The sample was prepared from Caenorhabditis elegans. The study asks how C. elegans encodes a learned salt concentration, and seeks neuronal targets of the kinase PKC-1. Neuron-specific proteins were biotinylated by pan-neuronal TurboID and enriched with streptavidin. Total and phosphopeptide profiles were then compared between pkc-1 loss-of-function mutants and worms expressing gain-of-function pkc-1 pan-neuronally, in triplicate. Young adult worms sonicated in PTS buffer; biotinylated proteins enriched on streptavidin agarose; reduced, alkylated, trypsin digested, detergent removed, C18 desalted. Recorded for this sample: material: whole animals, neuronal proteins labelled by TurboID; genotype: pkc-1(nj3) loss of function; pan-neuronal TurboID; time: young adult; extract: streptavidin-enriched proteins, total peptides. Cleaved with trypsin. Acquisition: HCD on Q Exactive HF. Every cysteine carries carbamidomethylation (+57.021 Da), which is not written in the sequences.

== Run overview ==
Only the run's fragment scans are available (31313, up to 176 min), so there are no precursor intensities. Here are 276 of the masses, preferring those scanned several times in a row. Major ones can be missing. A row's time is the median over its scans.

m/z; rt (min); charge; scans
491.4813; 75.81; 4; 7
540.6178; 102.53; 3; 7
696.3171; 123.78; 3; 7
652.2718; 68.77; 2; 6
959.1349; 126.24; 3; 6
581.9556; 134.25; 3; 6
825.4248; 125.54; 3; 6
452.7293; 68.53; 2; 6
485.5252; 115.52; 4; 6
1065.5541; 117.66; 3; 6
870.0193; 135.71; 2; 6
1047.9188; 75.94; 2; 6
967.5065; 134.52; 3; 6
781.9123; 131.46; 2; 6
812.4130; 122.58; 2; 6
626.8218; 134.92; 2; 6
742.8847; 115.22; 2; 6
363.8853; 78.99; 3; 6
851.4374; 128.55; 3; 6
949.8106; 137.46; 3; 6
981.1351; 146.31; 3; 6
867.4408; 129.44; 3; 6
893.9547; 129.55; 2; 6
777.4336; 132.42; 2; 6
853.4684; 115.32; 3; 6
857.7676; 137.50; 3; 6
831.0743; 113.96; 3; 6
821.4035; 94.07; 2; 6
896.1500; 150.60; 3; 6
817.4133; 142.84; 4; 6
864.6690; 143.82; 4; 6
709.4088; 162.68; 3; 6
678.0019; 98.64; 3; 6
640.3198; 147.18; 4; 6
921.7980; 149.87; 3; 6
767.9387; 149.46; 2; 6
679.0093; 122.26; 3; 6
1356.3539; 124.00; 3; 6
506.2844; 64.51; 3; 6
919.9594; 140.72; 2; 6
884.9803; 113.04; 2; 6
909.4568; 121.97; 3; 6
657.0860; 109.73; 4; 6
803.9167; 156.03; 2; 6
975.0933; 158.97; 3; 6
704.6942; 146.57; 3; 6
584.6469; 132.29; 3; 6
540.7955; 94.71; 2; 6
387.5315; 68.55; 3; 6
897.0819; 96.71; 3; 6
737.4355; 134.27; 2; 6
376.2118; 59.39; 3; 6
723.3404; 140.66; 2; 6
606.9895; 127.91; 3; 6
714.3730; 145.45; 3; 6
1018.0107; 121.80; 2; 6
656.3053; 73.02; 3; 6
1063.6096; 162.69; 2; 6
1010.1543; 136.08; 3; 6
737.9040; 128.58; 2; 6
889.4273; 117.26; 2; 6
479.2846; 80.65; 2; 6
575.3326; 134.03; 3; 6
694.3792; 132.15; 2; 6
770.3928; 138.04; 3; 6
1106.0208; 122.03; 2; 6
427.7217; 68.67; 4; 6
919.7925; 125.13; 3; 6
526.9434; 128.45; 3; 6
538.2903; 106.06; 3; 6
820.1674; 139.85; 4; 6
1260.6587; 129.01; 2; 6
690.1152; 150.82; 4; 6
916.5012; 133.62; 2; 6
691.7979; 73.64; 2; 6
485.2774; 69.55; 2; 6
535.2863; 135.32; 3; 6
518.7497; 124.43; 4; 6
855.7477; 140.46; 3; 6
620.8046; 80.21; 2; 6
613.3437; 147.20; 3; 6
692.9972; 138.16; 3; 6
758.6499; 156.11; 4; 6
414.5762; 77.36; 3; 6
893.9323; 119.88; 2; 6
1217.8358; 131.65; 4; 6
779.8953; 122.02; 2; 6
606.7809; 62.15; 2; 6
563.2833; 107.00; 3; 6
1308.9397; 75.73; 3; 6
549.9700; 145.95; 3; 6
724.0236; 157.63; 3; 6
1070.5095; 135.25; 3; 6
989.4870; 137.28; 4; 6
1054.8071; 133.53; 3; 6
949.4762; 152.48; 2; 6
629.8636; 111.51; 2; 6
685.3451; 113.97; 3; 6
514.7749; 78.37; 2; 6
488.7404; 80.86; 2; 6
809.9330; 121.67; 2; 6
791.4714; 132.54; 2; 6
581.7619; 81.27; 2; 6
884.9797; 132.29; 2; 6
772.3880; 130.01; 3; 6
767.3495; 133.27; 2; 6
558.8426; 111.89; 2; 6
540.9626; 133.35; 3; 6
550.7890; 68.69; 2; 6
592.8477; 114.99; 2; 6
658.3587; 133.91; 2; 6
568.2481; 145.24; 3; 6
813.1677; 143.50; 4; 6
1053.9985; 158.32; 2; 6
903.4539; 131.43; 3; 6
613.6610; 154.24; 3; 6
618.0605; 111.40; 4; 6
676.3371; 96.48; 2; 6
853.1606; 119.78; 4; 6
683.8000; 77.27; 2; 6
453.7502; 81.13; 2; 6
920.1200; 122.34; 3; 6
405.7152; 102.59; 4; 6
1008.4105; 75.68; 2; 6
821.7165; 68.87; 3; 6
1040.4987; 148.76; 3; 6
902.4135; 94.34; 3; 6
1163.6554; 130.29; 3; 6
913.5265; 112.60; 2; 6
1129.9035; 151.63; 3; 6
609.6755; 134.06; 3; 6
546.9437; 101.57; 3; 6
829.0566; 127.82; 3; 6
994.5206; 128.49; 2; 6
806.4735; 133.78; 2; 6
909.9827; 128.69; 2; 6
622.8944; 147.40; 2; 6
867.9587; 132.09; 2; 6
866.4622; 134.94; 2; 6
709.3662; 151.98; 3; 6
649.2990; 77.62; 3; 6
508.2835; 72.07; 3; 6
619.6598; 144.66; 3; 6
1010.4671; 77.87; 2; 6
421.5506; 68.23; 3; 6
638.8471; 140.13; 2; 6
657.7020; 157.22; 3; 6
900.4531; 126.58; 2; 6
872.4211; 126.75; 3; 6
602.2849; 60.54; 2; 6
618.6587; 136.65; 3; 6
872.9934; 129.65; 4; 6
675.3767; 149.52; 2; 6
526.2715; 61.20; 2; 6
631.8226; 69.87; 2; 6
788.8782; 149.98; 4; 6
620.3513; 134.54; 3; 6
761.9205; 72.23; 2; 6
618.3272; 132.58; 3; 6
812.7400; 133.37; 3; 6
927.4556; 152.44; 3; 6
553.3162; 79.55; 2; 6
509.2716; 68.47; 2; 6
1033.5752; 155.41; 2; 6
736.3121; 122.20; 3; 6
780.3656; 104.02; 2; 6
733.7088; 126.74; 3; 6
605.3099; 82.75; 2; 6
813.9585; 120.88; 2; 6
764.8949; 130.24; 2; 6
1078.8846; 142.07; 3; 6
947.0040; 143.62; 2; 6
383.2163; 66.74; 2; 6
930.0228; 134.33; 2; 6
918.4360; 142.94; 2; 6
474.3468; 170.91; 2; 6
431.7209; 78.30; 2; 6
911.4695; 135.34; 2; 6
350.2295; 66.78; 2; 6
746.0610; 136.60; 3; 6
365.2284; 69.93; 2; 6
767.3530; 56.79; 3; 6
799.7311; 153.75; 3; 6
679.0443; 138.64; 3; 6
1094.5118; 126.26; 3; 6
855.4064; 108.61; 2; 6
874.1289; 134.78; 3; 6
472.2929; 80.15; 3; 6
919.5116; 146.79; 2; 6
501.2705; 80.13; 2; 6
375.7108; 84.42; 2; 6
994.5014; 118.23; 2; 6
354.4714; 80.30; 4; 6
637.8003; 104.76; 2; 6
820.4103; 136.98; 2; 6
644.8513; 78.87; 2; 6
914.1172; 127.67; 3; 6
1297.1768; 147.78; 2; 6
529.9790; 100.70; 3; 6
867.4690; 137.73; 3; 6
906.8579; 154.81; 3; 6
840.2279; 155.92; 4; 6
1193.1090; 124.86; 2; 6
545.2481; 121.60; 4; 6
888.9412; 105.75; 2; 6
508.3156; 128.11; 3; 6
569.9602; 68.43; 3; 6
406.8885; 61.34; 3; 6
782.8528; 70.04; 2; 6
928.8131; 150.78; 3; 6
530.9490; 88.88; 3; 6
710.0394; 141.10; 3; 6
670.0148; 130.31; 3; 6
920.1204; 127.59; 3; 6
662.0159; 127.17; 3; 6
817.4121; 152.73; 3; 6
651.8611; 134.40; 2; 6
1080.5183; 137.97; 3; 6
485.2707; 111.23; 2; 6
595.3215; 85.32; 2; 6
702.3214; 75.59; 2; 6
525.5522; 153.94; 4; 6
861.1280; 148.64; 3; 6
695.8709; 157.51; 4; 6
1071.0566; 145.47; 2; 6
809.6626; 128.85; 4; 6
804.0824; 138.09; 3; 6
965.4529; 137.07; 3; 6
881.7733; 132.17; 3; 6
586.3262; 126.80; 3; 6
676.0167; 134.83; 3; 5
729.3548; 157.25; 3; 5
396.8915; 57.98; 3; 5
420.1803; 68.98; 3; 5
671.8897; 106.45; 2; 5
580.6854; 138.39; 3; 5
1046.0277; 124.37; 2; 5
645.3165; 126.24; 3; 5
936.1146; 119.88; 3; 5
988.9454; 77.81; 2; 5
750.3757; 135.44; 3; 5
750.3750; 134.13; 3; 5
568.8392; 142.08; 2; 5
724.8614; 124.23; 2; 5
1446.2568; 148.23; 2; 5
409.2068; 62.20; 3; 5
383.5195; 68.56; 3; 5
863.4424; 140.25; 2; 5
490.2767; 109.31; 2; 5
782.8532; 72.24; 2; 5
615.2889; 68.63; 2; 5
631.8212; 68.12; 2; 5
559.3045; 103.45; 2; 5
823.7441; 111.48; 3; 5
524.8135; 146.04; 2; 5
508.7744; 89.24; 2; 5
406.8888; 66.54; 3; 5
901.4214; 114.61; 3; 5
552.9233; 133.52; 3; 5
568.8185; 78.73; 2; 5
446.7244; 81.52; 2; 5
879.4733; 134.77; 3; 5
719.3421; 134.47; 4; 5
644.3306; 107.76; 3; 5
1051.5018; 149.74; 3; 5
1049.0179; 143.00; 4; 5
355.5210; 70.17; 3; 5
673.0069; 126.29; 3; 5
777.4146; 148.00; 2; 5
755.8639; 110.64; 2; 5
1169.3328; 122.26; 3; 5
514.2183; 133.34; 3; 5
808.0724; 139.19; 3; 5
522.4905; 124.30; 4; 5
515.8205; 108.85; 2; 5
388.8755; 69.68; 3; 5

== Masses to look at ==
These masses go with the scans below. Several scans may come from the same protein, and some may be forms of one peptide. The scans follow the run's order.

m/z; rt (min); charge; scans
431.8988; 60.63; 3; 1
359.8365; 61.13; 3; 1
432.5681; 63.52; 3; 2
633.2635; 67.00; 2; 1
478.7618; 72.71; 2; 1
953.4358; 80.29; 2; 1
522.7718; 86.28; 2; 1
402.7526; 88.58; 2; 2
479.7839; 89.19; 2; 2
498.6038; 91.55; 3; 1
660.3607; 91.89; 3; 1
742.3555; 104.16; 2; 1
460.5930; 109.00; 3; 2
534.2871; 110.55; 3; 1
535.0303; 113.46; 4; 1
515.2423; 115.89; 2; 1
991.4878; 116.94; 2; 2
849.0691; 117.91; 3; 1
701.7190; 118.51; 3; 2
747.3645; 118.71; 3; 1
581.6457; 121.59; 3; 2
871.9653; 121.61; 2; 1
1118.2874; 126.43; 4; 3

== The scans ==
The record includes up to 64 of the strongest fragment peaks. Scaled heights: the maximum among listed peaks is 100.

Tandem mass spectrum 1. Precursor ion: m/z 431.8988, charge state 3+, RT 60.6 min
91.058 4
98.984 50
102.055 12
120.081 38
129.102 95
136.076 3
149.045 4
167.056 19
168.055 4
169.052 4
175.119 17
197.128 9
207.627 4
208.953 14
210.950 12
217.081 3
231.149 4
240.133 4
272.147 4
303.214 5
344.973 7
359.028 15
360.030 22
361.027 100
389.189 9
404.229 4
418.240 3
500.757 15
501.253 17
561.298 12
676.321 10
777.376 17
Suggested sequence: FKQLTDEEKR
Probability correct: 99%
From: Intermediate filament protein ifb-1 (ifb-1, Q19289)
Annotation: y(1) +R (175.119), y(2) +K (303.214), y(4) +EE (561.298), y(5) +D (676.321), y(6) +T (777.376), y(6)^2 (389.189), b(3) +FKQ (404.229), y(3)-H2O^2 (207.627), y(4)-H2O^2 (272.147), y(8)-H2O^2 (500.757), y(8)-NH3^2 (501.253), immonium E (102.055), immonium F (120.081)

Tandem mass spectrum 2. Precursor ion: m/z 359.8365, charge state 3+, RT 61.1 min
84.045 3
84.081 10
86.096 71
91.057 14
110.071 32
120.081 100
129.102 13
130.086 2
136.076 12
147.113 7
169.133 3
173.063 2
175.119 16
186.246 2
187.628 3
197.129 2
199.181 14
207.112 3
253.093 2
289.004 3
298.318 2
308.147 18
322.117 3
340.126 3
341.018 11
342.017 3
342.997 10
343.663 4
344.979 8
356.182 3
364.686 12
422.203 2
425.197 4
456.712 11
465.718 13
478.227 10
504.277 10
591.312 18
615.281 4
Suggested sequence: FSDHSSLER
Probability correct: 99%
From: Small ribosomal subunit protein mS39 (let-630, Q9N584)
Annotation: y(1) +R (175.119), y(4) +SLE (504.277), y(5) +S (591.312), y(6)^2 +H (364.686), y(7)^2 +D (422.203), y(8)^2 +S (465.718), y(8)-H2O^2 (456.712), a(2) (207.112), int. DH (253.093), int. SDH-H2O (322.117), int. SDH (340.126), immonium E-H2O (84.045), immonium L/I (86.096), immonium H (110.071), immonium F (120.081)

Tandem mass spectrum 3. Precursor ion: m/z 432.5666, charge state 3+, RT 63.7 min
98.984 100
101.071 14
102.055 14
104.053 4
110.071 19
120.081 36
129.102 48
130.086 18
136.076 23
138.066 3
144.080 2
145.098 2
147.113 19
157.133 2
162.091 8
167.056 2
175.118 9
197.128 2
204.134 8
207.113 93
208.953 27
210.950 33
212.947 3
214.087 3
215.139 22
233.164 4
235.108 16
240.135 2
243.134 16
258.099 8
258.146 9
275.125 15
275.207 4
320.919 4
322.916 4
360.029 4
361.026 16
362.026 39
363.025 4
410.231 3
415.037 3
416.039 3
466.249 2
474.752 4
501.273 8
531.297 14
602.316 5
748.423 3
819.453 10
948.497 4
Suggested sequence: SFLEATDKEKK
Probability correct: 99%
From: Intermediate filament protein ifb-1 (ifb-1, Q19289)
Annotation: y(1) +K (147.113), y(2) +K (275.207), y(6) (748.423), y(7) +A (819.453), y(7)^2 (410.231), y(8) +E (948.497), y(8)^2 (474.752), y(9)^2 +L (531.297), b(2) +SF (235.108), y(1)-H2O (129.102), y(1)-NH3 (130.086), a(2) (207.113), immonium E (102.055), immonium F (120.081)

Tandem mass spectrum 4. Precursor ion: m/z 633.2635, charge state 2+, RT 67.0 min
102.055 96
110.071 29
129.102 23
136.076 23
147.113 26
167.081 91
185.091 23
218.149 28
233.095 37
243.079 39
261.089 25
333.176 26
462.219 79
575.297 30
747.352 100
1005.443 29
Suggested sequence: EMEEGDIEDAK
Probability correct: 99%
From: Intramembrane protease 2 (imp-2, P49049)
Annotation: y(1) +K (147.113), y(2) +A (218.149), y(3) +D (333.176), y(4) +E (462.219), y(5) +I (575.297), y(7) +GD (747.352), y(9) +EE (1005.443), b(2) +EM (261.089), y(1)-H2O (129.102), b(2)-H2O (243.079), a(1) (102.055), a(2) (233.095)

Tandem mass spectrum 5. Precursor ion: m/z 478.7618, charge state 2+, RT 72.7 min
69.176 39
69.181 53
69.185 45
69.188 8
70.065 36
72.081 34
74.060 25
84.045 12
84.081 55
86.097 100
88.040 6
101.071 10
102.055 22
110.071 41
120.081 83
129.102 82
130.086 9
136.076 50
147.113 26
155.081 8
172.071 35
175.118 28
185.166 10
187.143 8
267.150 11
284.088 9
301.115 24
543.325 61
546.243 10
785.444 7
Suggested sequence: GNEIPTGIR
Probability correct: 95%
From: C2H2-type domain-containing protein (row-1, A5JYT9)
Annotation: y(1) +R (175.118), y(5) (543.325), y(7) +EI (785.444), b(2) +GN (172.071), b(3) +E (301.115), b(3)-NH3 (284.088), immonium P (70.065), immonium T (74.060), immonium E-H2O (84.045), immonium L/I (86.097), immonium E (102.055)

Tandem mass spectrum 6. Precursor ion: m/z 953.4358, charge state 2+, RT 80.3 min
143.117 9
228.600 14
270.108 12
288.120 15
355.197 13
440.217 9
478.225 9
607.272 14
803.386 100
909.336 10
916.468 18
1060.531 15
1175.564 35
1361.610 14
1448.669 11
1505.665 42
Suggested sequence: ETGIGSGEDGSLPVESSER
Probability correct: 99%
From: Receptor-type tyrosine-protein phosphatase-like ida-1 (ida-1, G5EGJ5)
Annotation: y(4) (478.225), y(5) +E (607.272), y(7) +PV (803.386), y(8) +L (916.468), y(10) +GS (1060.531), y(11) +D (1175.564), y(13) +GE (1361.610), y(14) +S (1448.669), y(15) +G (1505.665), b(3) +ETG (288.120), b(3)-H2O (270.108), b(5)-H2O (440.217), int. GSLP (355.197)

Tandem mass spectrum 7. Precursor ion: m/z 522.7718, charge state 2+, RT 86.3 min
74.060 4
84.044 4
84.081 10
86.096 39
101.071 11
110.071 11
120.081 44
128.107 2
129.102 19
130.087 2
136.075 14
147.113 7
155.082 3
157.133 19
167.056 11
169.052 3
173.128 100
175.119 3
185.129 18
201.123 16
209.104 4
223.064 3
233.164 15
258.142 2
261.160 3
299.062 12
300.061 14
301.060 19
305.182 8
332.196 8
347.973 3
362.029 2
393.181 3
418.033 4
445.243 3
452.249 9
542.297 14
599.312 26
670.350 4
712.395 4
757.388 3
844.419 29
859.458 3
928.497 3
Suggested sequence: TVSSFAFGTK
Probability correct: 99%
From: Acetyl-CoA hydrolase (CELE_ZK1320.9, Q09657)
Annotation: y(1) +K (147.113), y(3) +GT (305.182), y(4) +F (452.249), y(6) +FA (670.350), y(7) +S (757.388), y(8) +S (844.419), b(2) +TV (201.123), y(1)-H2O (129.102), y(1)-NH3 (130.087), a(1) (74.060), a(2) (173.128), immonium K-NH3 (84.081), immonium F (120.081)
Probable co-eluting peptide: AIFIGPPGSGK, 2+, precursor 522.30. Ions: b(2) (185.129), b(3) (332.196), y(5) (445.243), y(6) (542.297), y(7) (599.312), y(8) (712.395)

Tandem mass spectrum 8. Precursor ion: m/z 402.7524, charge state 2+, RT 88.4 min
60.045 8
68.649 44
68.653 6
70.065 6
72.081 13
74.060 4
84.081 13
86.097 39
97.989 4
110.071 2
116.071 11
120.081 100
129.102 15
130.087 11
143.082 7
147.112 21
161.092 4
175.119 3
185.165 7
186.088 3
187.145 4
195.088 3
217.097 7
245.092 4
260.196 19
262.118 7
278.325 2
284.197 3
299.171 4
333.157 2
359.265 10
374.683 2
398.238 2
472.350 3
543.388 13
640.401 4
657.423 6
Suggested sequence: FNAIVLK
Probability correct: 99%
From: Large ribosomal subunit protein eL18 (rpl-18, O45946)
Annotation: y(1) +K (147.112), y(2) +L (260.196), y(3) +V (359.265), y(4) +I (472.350), y(5) +A (543.388), y(6) +N (657.423), b(2) +FN (262.118), b(3) +A (333.157), y(1)-H2O (129.102), y(1)-NH3 (130.087), y(6)-NH3 (640.401), b(2)-NH3 (245.092), int. NA (186.088), int. AIV (284.197), int. NAI (299.171), int. NAIV (398.238), immonium V (72.081), immonium K-NH3 (84.081), immonium L/I (86.097), immonium F (120.081)

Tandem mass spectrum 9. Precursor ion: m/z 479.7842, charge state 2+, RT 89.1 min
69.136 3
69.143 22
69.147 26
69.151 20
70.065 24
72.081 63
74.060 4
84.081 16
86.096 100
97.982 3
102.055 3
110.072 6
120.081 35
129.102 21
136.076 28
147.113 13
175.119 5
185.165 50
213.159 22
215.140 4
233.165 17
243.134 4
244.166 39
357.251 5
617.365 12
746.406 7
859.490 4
Suggested sequence: VLEPYLPK
Probability correct: 99%
From: 26S proteasome non-ATPase regulatory subunit 1 (rpn-2, Q18115)
Annotation: y(1) +K (147.113), y(2) +P (244.166), y(3) +L (357.251), y(5) +PY (617.365), y(6) +E (746.406), y(7) +L (859.490), b(2) +VL (213.159), y(1)-H2O (129.102), a(2) (185.165), int. LE-CO (215.140), int. LE (243.134), immonium P (70.065), immonium V (72.081), immonium K-NH3 (84.081), immonium L/I (86.096), immonium E (102.055), immonium Y (136.076)

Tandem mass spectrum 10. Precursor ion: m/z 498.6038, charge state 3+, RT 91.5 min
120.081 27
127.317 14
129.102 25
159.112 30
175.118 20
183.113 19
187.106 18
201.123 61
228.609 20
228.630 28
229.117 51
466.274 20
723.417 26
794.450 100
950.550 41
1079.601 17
Suggested sequence: IDSVEGVASAVYKR
Probability correct: 99%
From: Receptor-type tyrosine-protein phosphatase-like ida-1 (ida-1, G5EGJ5)
Annotation: y(1) +R (175.118), y(3) +YK (466.274), y(6) +SAV (723.417), y(7) +A (794.450), y(9) +GV (950.550), y(10) +E (1079.601), b(2) +ID (229.117), a(2) (201.123), int. SV-CO (159.112), int. SV (187.106)

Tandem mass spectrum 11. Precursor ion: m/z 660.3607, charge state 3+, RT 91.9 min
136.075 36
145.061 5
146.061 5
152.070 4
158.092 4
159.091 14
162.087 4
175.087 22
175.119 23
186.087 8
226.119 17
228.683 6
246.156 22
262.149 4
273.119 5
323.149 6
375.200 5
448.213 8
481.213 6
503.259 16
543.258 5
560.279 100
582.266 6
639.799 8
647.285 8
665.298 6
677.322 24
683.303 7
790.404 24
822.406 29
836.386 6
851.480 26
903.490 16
Suggested sequence: RPGEIIANPQLITQGESR
Probability correct: 90%
From: Calpain clp-4 (clp-4, Q8IAA9)
Annotation: y(1) +R (175.119), y(2) +S (262.149), y(4) +GE (448.213), y(6) +TQ (677.322), y(7) +I (790.404), y(8) +L (903.490), b(8) (851.480), y(1)-NH3 (158.092)

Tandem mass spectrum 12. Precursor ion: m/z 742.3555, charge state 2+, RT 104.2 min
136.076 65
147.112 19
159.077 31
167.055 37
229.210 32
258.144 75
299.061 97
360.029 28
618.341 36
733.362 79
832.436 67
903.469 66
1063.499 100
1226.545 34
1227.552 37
Suggested sequence: TGVYCAVDVLCAR
Probability correct: 99%
From: Receptor-type tyrosine-protein phosphatase-like ida-1 (ida-1, G5EGJ5)
Annotation: y(5) (618.341), y(6) +D (733.362), y(7) +V (832.436), y(8) +A (903.469), y(9) +C (1063.499), y(10) +Y (1226.545), b(2) +TG (159.077), b(3) +V (258.144), immonium Y (136.076), y(10) iso1 (1227.552)

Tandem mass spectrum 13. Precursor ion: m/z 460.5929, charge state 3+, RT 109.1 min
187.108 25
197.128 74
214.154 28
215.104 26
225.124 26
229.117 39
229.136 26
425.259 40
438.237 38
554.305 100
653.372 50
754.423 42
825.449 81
Suggested sequence: QIDVVATVEHLR
Probability correct: 90%
From: Receptor-type tyrosine-protein phosphatase-like ida-1 (ida-1, G5EGJ5)
Annotation: y(3) +HLR (425.259), y(4) +E (554.305), y(5) +V (653.372), y(6) +T (754.423), y(7) +A (825.449), b(2)-NH3 (225.124), b(4)-H2O (438.237), a(2) (214.154), int. DV-CO (187.108), int. DV (215.104), int. ID (229.117)

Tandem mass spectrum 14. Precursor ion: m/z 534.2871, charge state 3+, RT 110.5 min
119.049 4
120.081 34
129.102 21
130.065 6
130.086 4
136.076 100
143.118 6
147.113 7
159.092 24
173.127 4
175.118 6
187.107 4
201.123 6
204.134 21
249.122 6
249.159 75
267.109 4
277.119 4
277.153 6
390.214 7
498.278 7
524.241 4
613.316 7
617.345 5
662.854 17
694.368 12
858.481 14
Suggested sequence: YIVTEHGIANLWGK
Probability correct: 99%
From: Acetyl-CoA hydrolase (CELE_ZK1320.9, Q09657)
Annotation: y(1) +K (147.113), y(2) +G (204.134), y(3) +W (390.214), y(5) +NL (617.345), y(8) +GIA (858.481), y(9)^2 +H (498.278), y(11)^2 +TE (613.316), y(12)^2 +V (662.854), b(2) +YI (277.153), y(1)-H2O (129.102), y(1)-NH3 (130.086), y(2)-NH3 (187.107), a(2) (249.159), int. VT-CO (173.127), int. VT (201.123), int. EH (267.109), immonium Y (136.076), immonium W (159.092)

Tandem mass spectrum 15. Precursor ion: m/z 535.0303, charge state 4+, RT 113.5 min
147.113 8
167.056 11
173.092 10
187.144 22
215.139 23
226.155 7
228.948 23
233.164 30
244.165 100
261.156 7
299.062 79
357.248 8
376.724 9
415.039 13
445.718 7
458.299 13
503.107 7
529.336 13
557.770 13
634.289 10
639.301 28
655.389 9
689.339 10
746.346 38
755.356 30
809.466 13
Suggested sequence: ELFEHLPHEYVDVATLPK
Probability correct: 90%
From: Saccharopine dehydrogenase (aass-1, U4PFH6)
Annotation: y(1) +K (147.113), y(2) +P (244.165), y(3) +L (357.248), y(4) +T (458.299), y(5) +A (529.336), b(12)^2 (755.356), y(2)-H2O (226.155), b(9)-H2O^2 (557.770), b(10)-H2O^2 (639.301), b(12)-H2O^2 (746.346), a(2) (215.139), int. AT (173.092)

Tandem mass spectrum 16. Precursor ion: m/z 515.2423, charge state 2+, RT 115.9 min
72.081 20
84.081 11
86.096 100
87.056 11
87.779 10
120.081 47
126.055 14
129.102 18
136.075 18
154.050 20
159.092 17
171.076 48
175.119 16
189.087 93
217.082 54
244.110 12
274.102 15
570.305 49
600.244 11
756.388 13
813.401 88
Suggested sequence: SEGWFTFR
Probability correct: 99%
From: Thialysine N-epsilon-acetyltransferase (D2023.4, O17731)
Annotation: y(1) +R (175.119), y(4) +FTF (570.305), y(5) +W (756.388), y(6) +G (813.401), b(2) +SE (217.082), b(3) +G (274.102), a(2) (189.087), int. GW (244.110), immonium F (120.081), immonium W (159.092)

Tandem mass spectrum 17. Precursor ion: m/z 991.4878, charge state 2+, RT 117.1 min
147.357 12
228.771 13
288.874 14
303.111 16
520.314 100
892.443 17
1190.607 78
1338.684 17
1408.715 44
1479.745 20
Suggested sequence: TGLACAAFGLQGDAEPYIK
Probability correct: 90%
From: 26S proteasome non-ATPase regulatory subunit 1 (rpn-2, Q18115)
Annotation: y(4) (520.314), y(8) (892.443), y(11) +GLQ (1190.607), y(13) +AF (1408.715), y(14) +A (1479.745), int. ACA (303.111)

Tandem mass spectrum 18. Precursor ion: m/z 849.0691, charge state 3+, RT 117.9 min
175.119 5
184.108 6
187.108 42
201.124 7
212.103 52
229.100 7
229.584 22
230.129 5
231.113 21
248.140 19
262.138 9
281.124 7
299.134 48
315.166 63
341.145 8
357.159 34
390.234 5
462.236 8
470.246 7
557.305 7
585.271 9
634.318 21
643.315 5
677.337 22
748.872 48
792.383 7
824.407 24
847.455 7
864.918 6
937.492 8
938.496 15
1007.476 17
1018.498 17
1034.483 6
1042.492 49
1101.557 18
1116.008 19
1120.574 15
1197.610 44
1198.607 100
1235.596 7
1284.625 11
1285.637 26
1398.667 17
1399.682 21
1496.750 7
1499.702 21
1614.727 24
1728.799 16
Suggested sequence: SVQFPMQLDTYDLCSQELKDK
Probability correct: 99%
From: Ubiquitin carboxyl-terminal hydrolase 14 (usp-14, Q17361)
Annotation: y(2) +DK (262.138), y(3) +K (390.234), y(7) (847.455), y(8) +C (1007.476), y(9) +L (1120.574), y(10) +D (1235.596), y(11) +Y (1398.667), y(12) +T (1499.702), y(13) +D (1614.727), y(17)^2 (1042.492), y(18)^2 +F (1116.008), b(2) +SV (187.108), b(3) +Q (315.166), b(4) +F (462.236), int. PMQ (357.159), int. PMQL (470.246), int. PMQLD (585.271), y(11) iso1 (1399.682)
Probable co-eluting peptide: LSPNSPYLFSMVGQR, 2+, precursor 848.43. Ions: y(1) (175.119), b(2) (201.124), y(6) (677.337), y(7) (824.407), y(8) (937.492), y(10) (1197.610)

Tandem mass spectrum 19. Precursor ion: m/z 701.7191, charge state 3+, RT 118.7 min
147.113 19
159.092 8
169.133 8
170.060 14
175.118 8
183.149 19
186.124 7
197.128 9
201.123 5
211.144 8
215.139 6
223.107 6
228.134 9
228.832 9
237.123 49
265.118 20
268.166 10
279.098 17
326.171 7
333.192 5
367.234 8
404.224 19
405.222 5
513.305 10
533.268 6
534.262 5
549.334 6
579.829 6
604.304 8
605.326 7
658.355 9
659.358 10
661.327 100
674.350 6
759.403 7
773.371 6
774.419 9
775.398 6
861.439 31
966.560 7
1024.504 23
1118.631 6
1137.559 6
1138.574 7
Suggested sequence: GKDVLPIGVSIYSLGAEGTAR
Probability correct: 99%
From: Calpain clp-4 (clp-4, Q8IAA9)
Annotation: y(1) +R (175.118), y(4) +GTA (404.224), y(5) +E (533.268), y(6) +A (604.304), y(7) +G (661.327), y(8) +L (774.419), y(9) +S (861.439), y(10) +Y (1024.504), b(2) +GK (186.124), b(5) +DVL (513.305), b(10) (966.560), int. LP-CO (183.149), int. SI (201.123), int. LP (211.144), int. PIG (268.166), int. PIGV (367.234)

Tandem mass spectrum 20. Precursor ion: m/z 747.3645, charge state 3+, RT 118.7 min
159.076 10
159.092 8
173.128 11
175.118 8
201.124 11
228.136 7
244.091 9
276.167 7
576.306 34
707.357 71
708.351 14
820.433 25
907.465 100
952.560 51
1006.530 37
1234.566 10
Suggested sequence: FKQQDANECLVSIMSNVTR
Probability correct: 90%
From: Ubiquitin carboxyl-terminal hydrolase 14 (usp-14, Q17361)
Annotation: y(1) +R (175.118), y(5) (576.306), y(6) +M (707.357), y(7) +I (820.433), y(8) +S (907.465), y(9) +V (1006.530), b(2) +FK (276.167), b(10) (1234.566), int. SI-CO (173.128), int. SI (201.124), int. QD (244.091)

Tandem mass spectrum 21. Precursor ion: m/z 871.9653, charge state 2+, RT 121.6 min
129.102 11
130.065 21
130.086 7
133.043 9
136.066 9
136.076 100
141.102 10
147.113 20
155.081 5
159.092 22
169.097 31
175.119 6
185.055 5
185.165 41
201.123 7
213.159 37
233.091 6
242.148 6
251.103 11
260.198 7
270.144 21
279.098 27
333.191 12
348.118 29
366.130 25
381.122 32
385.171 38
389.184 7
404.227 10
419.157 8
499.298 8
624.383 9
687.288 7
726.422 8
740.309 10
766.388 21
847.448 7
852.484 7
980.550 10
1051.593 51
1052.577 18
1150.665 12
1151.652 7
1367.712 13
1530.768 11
Suggested sequence: LVYGCVAQEVNHLLK
Probability correct: 99%
From: Receptor-type tyrosine-protein phosphatase-like ida-1 (ida-1, G5EGJ5)
Annotation: y(1) +K (147.113), y(2) +L (260.198), y(5) +NHL (624.383), y(7) +EV (852.484), y(8) +Q (980.550), y(9) +A (1051.593), y(10) +V (1150.665), y(12) +GC (1367.712), y(13) +Y (1530.768), b(2) +LV (213.159), y(1)-H2O (129.102), y(1)-NH3 (130.086), a(2) (185.165), int. YGC (381.122), immonium C(cam) (133.043), immonium Y (136.076)

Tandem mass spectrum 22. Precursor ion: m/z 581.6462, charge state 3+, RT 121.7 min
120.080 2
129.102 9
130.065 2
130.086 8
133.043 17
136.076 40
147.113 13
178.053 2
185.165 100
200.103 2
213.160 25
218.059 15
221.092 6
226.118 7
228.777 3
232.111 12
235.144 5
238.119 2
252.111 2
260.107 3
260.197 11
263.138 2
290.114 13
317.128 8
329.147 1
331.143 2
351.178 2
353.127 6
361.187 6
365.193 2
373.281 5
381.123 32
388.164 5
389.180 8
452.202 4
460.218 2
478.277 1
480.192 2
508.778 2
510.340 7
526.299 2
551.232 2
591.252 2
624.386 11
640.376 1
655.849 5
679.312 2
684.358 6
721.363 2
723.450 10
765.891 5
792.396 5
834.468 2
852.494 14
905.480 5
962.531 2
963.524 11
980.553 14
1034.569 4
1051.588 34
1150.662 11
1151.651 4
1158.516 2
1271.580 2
Same neutral mass as scan 21, at another charge and at about the same time. The peaks in common include scan 21's b(2), y(1), y(2), y(5), y(7), y(8), y(9) and y(10).
Suggested sequence: LVYGCVAQEVNHLLK
Probability correct: 99%
From: Receptor-type tyrosine-protein phosphatase-like ida-1 (ida-1, G5EGJ5)
Annotation: y(1) +K (147.113), y(2) +L (260.197), y(3) +L (373.281), y(4) +H (510.340), y(5) +N (624.386), y(6) +V (723.450), y(7) +E (852.494), y(8) +Q (980.553), y(9) +A (1051.588), y(9)^2 (526.299), y(10) +V (1150.662), y(11)^2 +C (655.849), y(12)^2 +G (684.358), y(13)^2 +Y (765.891), b(2) +LV (213.160), y(1)-H2O (129.102), y(1)-NH3 (130.086), y(8)-NH3 (963.524), y(9)-NH3 (1034.569), a(2) (185.165), int. AQ (200.103), int. GC (218.059), int. YG (221.092), int. CV-CO (232.111), int. VY-CO (235.144), int. NH (252.111), int. CV (260.107), int. VY (263.138), int. GCV (317.128), int. AQE (329.147), int. CVA (331.143), int. VNH (351.178), int. NHL (365.193), int. YGC (381.123), int. GCVA (388.164), int. NHLL (478.277), int. VYGC (480.192), immonium C(cam) (133.043), immonium Y (136.076)

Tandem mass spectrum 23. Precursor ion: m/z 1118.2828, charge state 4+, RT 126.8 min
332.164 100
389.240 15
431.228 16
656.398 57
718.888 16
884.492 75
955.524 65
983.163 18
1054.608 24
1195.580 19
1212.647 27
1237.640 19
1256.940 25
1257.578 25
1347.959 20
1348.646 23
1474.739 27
Suggested sequence: none found

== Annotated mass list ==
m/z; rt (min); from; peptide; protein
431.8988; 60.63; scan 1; FKQLTDEEKR; ifb-1
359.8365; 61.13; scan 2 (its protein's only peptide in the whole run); FSDHSSLER; let-630 (rests on one peptide)
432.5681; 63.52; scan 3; SFLEATDKEKK; ifb-1
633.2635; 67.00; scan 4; EMEEGDIEDAK; imp-2
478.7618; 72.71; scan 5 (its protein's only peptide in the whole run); GNEIPTGIR; row-1 (rests on one peptide)
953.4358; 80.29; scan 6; ETGIGSGEDGSLPVESSER; ida-1
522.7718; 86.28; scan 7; TVSSFAFGTK; Acetyl-CoA hydrolase (Q09657)
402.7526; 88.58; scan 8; FNAIVLK; rpl-18
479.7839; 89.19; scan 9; VLEPYLPK; rpn-2
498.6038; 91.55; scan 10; IDSVEGVASAVYKR; ida-1
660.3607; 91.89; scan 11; RPGEIIANPQLITQGESR; clp-4
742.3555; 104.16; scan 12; TGVYCAVDVLCAR; ida-1
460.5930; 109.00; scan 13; QIDVVATVEHLR; ida-1
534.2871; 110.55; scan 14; YIVTEHGIANLWGK; Acetyl-CoA hydrolase (Q09657)
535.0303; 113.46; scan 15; ELFEHLPHEYVDVATLPK; aass-1
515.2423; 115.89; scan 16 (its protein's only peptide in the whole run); SEGWFTFR; D2023.4 (rests on one peptide)
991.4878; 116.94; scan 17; TGLACAAFGLQGDAEPYIK; rpn-2
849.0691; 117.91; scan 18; SVQFPMQLDTYDLCSQELKDK; usp-14
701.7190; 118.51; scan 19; GKDVLPIGVSIYSLGAEGTAR; clp-4
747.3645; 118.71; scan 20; FKQQDANECLVSIMSNVTR; usp-14
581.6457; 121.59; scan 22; LVYGCVAQEVNHLLK; ida-1
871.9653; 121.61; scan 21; LVYGCVAQEVNHLLK; ida-1
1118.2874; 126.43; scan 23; unknown; -

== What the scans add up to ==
- Scans 1 and 3: 2 peptides of Intermediate filament protein ifb-1 (ifb-1, Q19289). These scans cover residues 73-83 and 205-214 of its 589 residues.
- Scans 6, 10, 12, 13, 21 and 22: 5 peptides of Receptor-type tyrosine-protein phosphatase-like ida-1 (ida-1, G5EGJ5). These scans cover residues 352-365, 379-397, 703-715, 722-733 and 748-762 of its 767 residues.
- Scans 7 and 14: 2 peptides of Acetyl-CoA hydrolase (CELE_ZK1320.9, Q09657). These scans cover residues 301-310 and 424-437 of its 472 residues.
- Scans 9 and 17: 2 peptides of 26S proteasome non-ATPase regulatory subunit 1 (rpn-2, Q18115). These scans cover residues 399-406 and 528-546 of its 965 residues.
- Scans 11 and 19: 2 peptides of Calpain clp-4 (clp-4, Q8IAA9). These scans cover residues 267-284 and 629-649 of its 716 residues.
- Scans 18 and 20: 2 peptides of Ubiquitin carboxyl-terminal hydrolase 14 (usp-14, Q17361). These scans cover residues 187-205 and 316-336 of its 489 residues.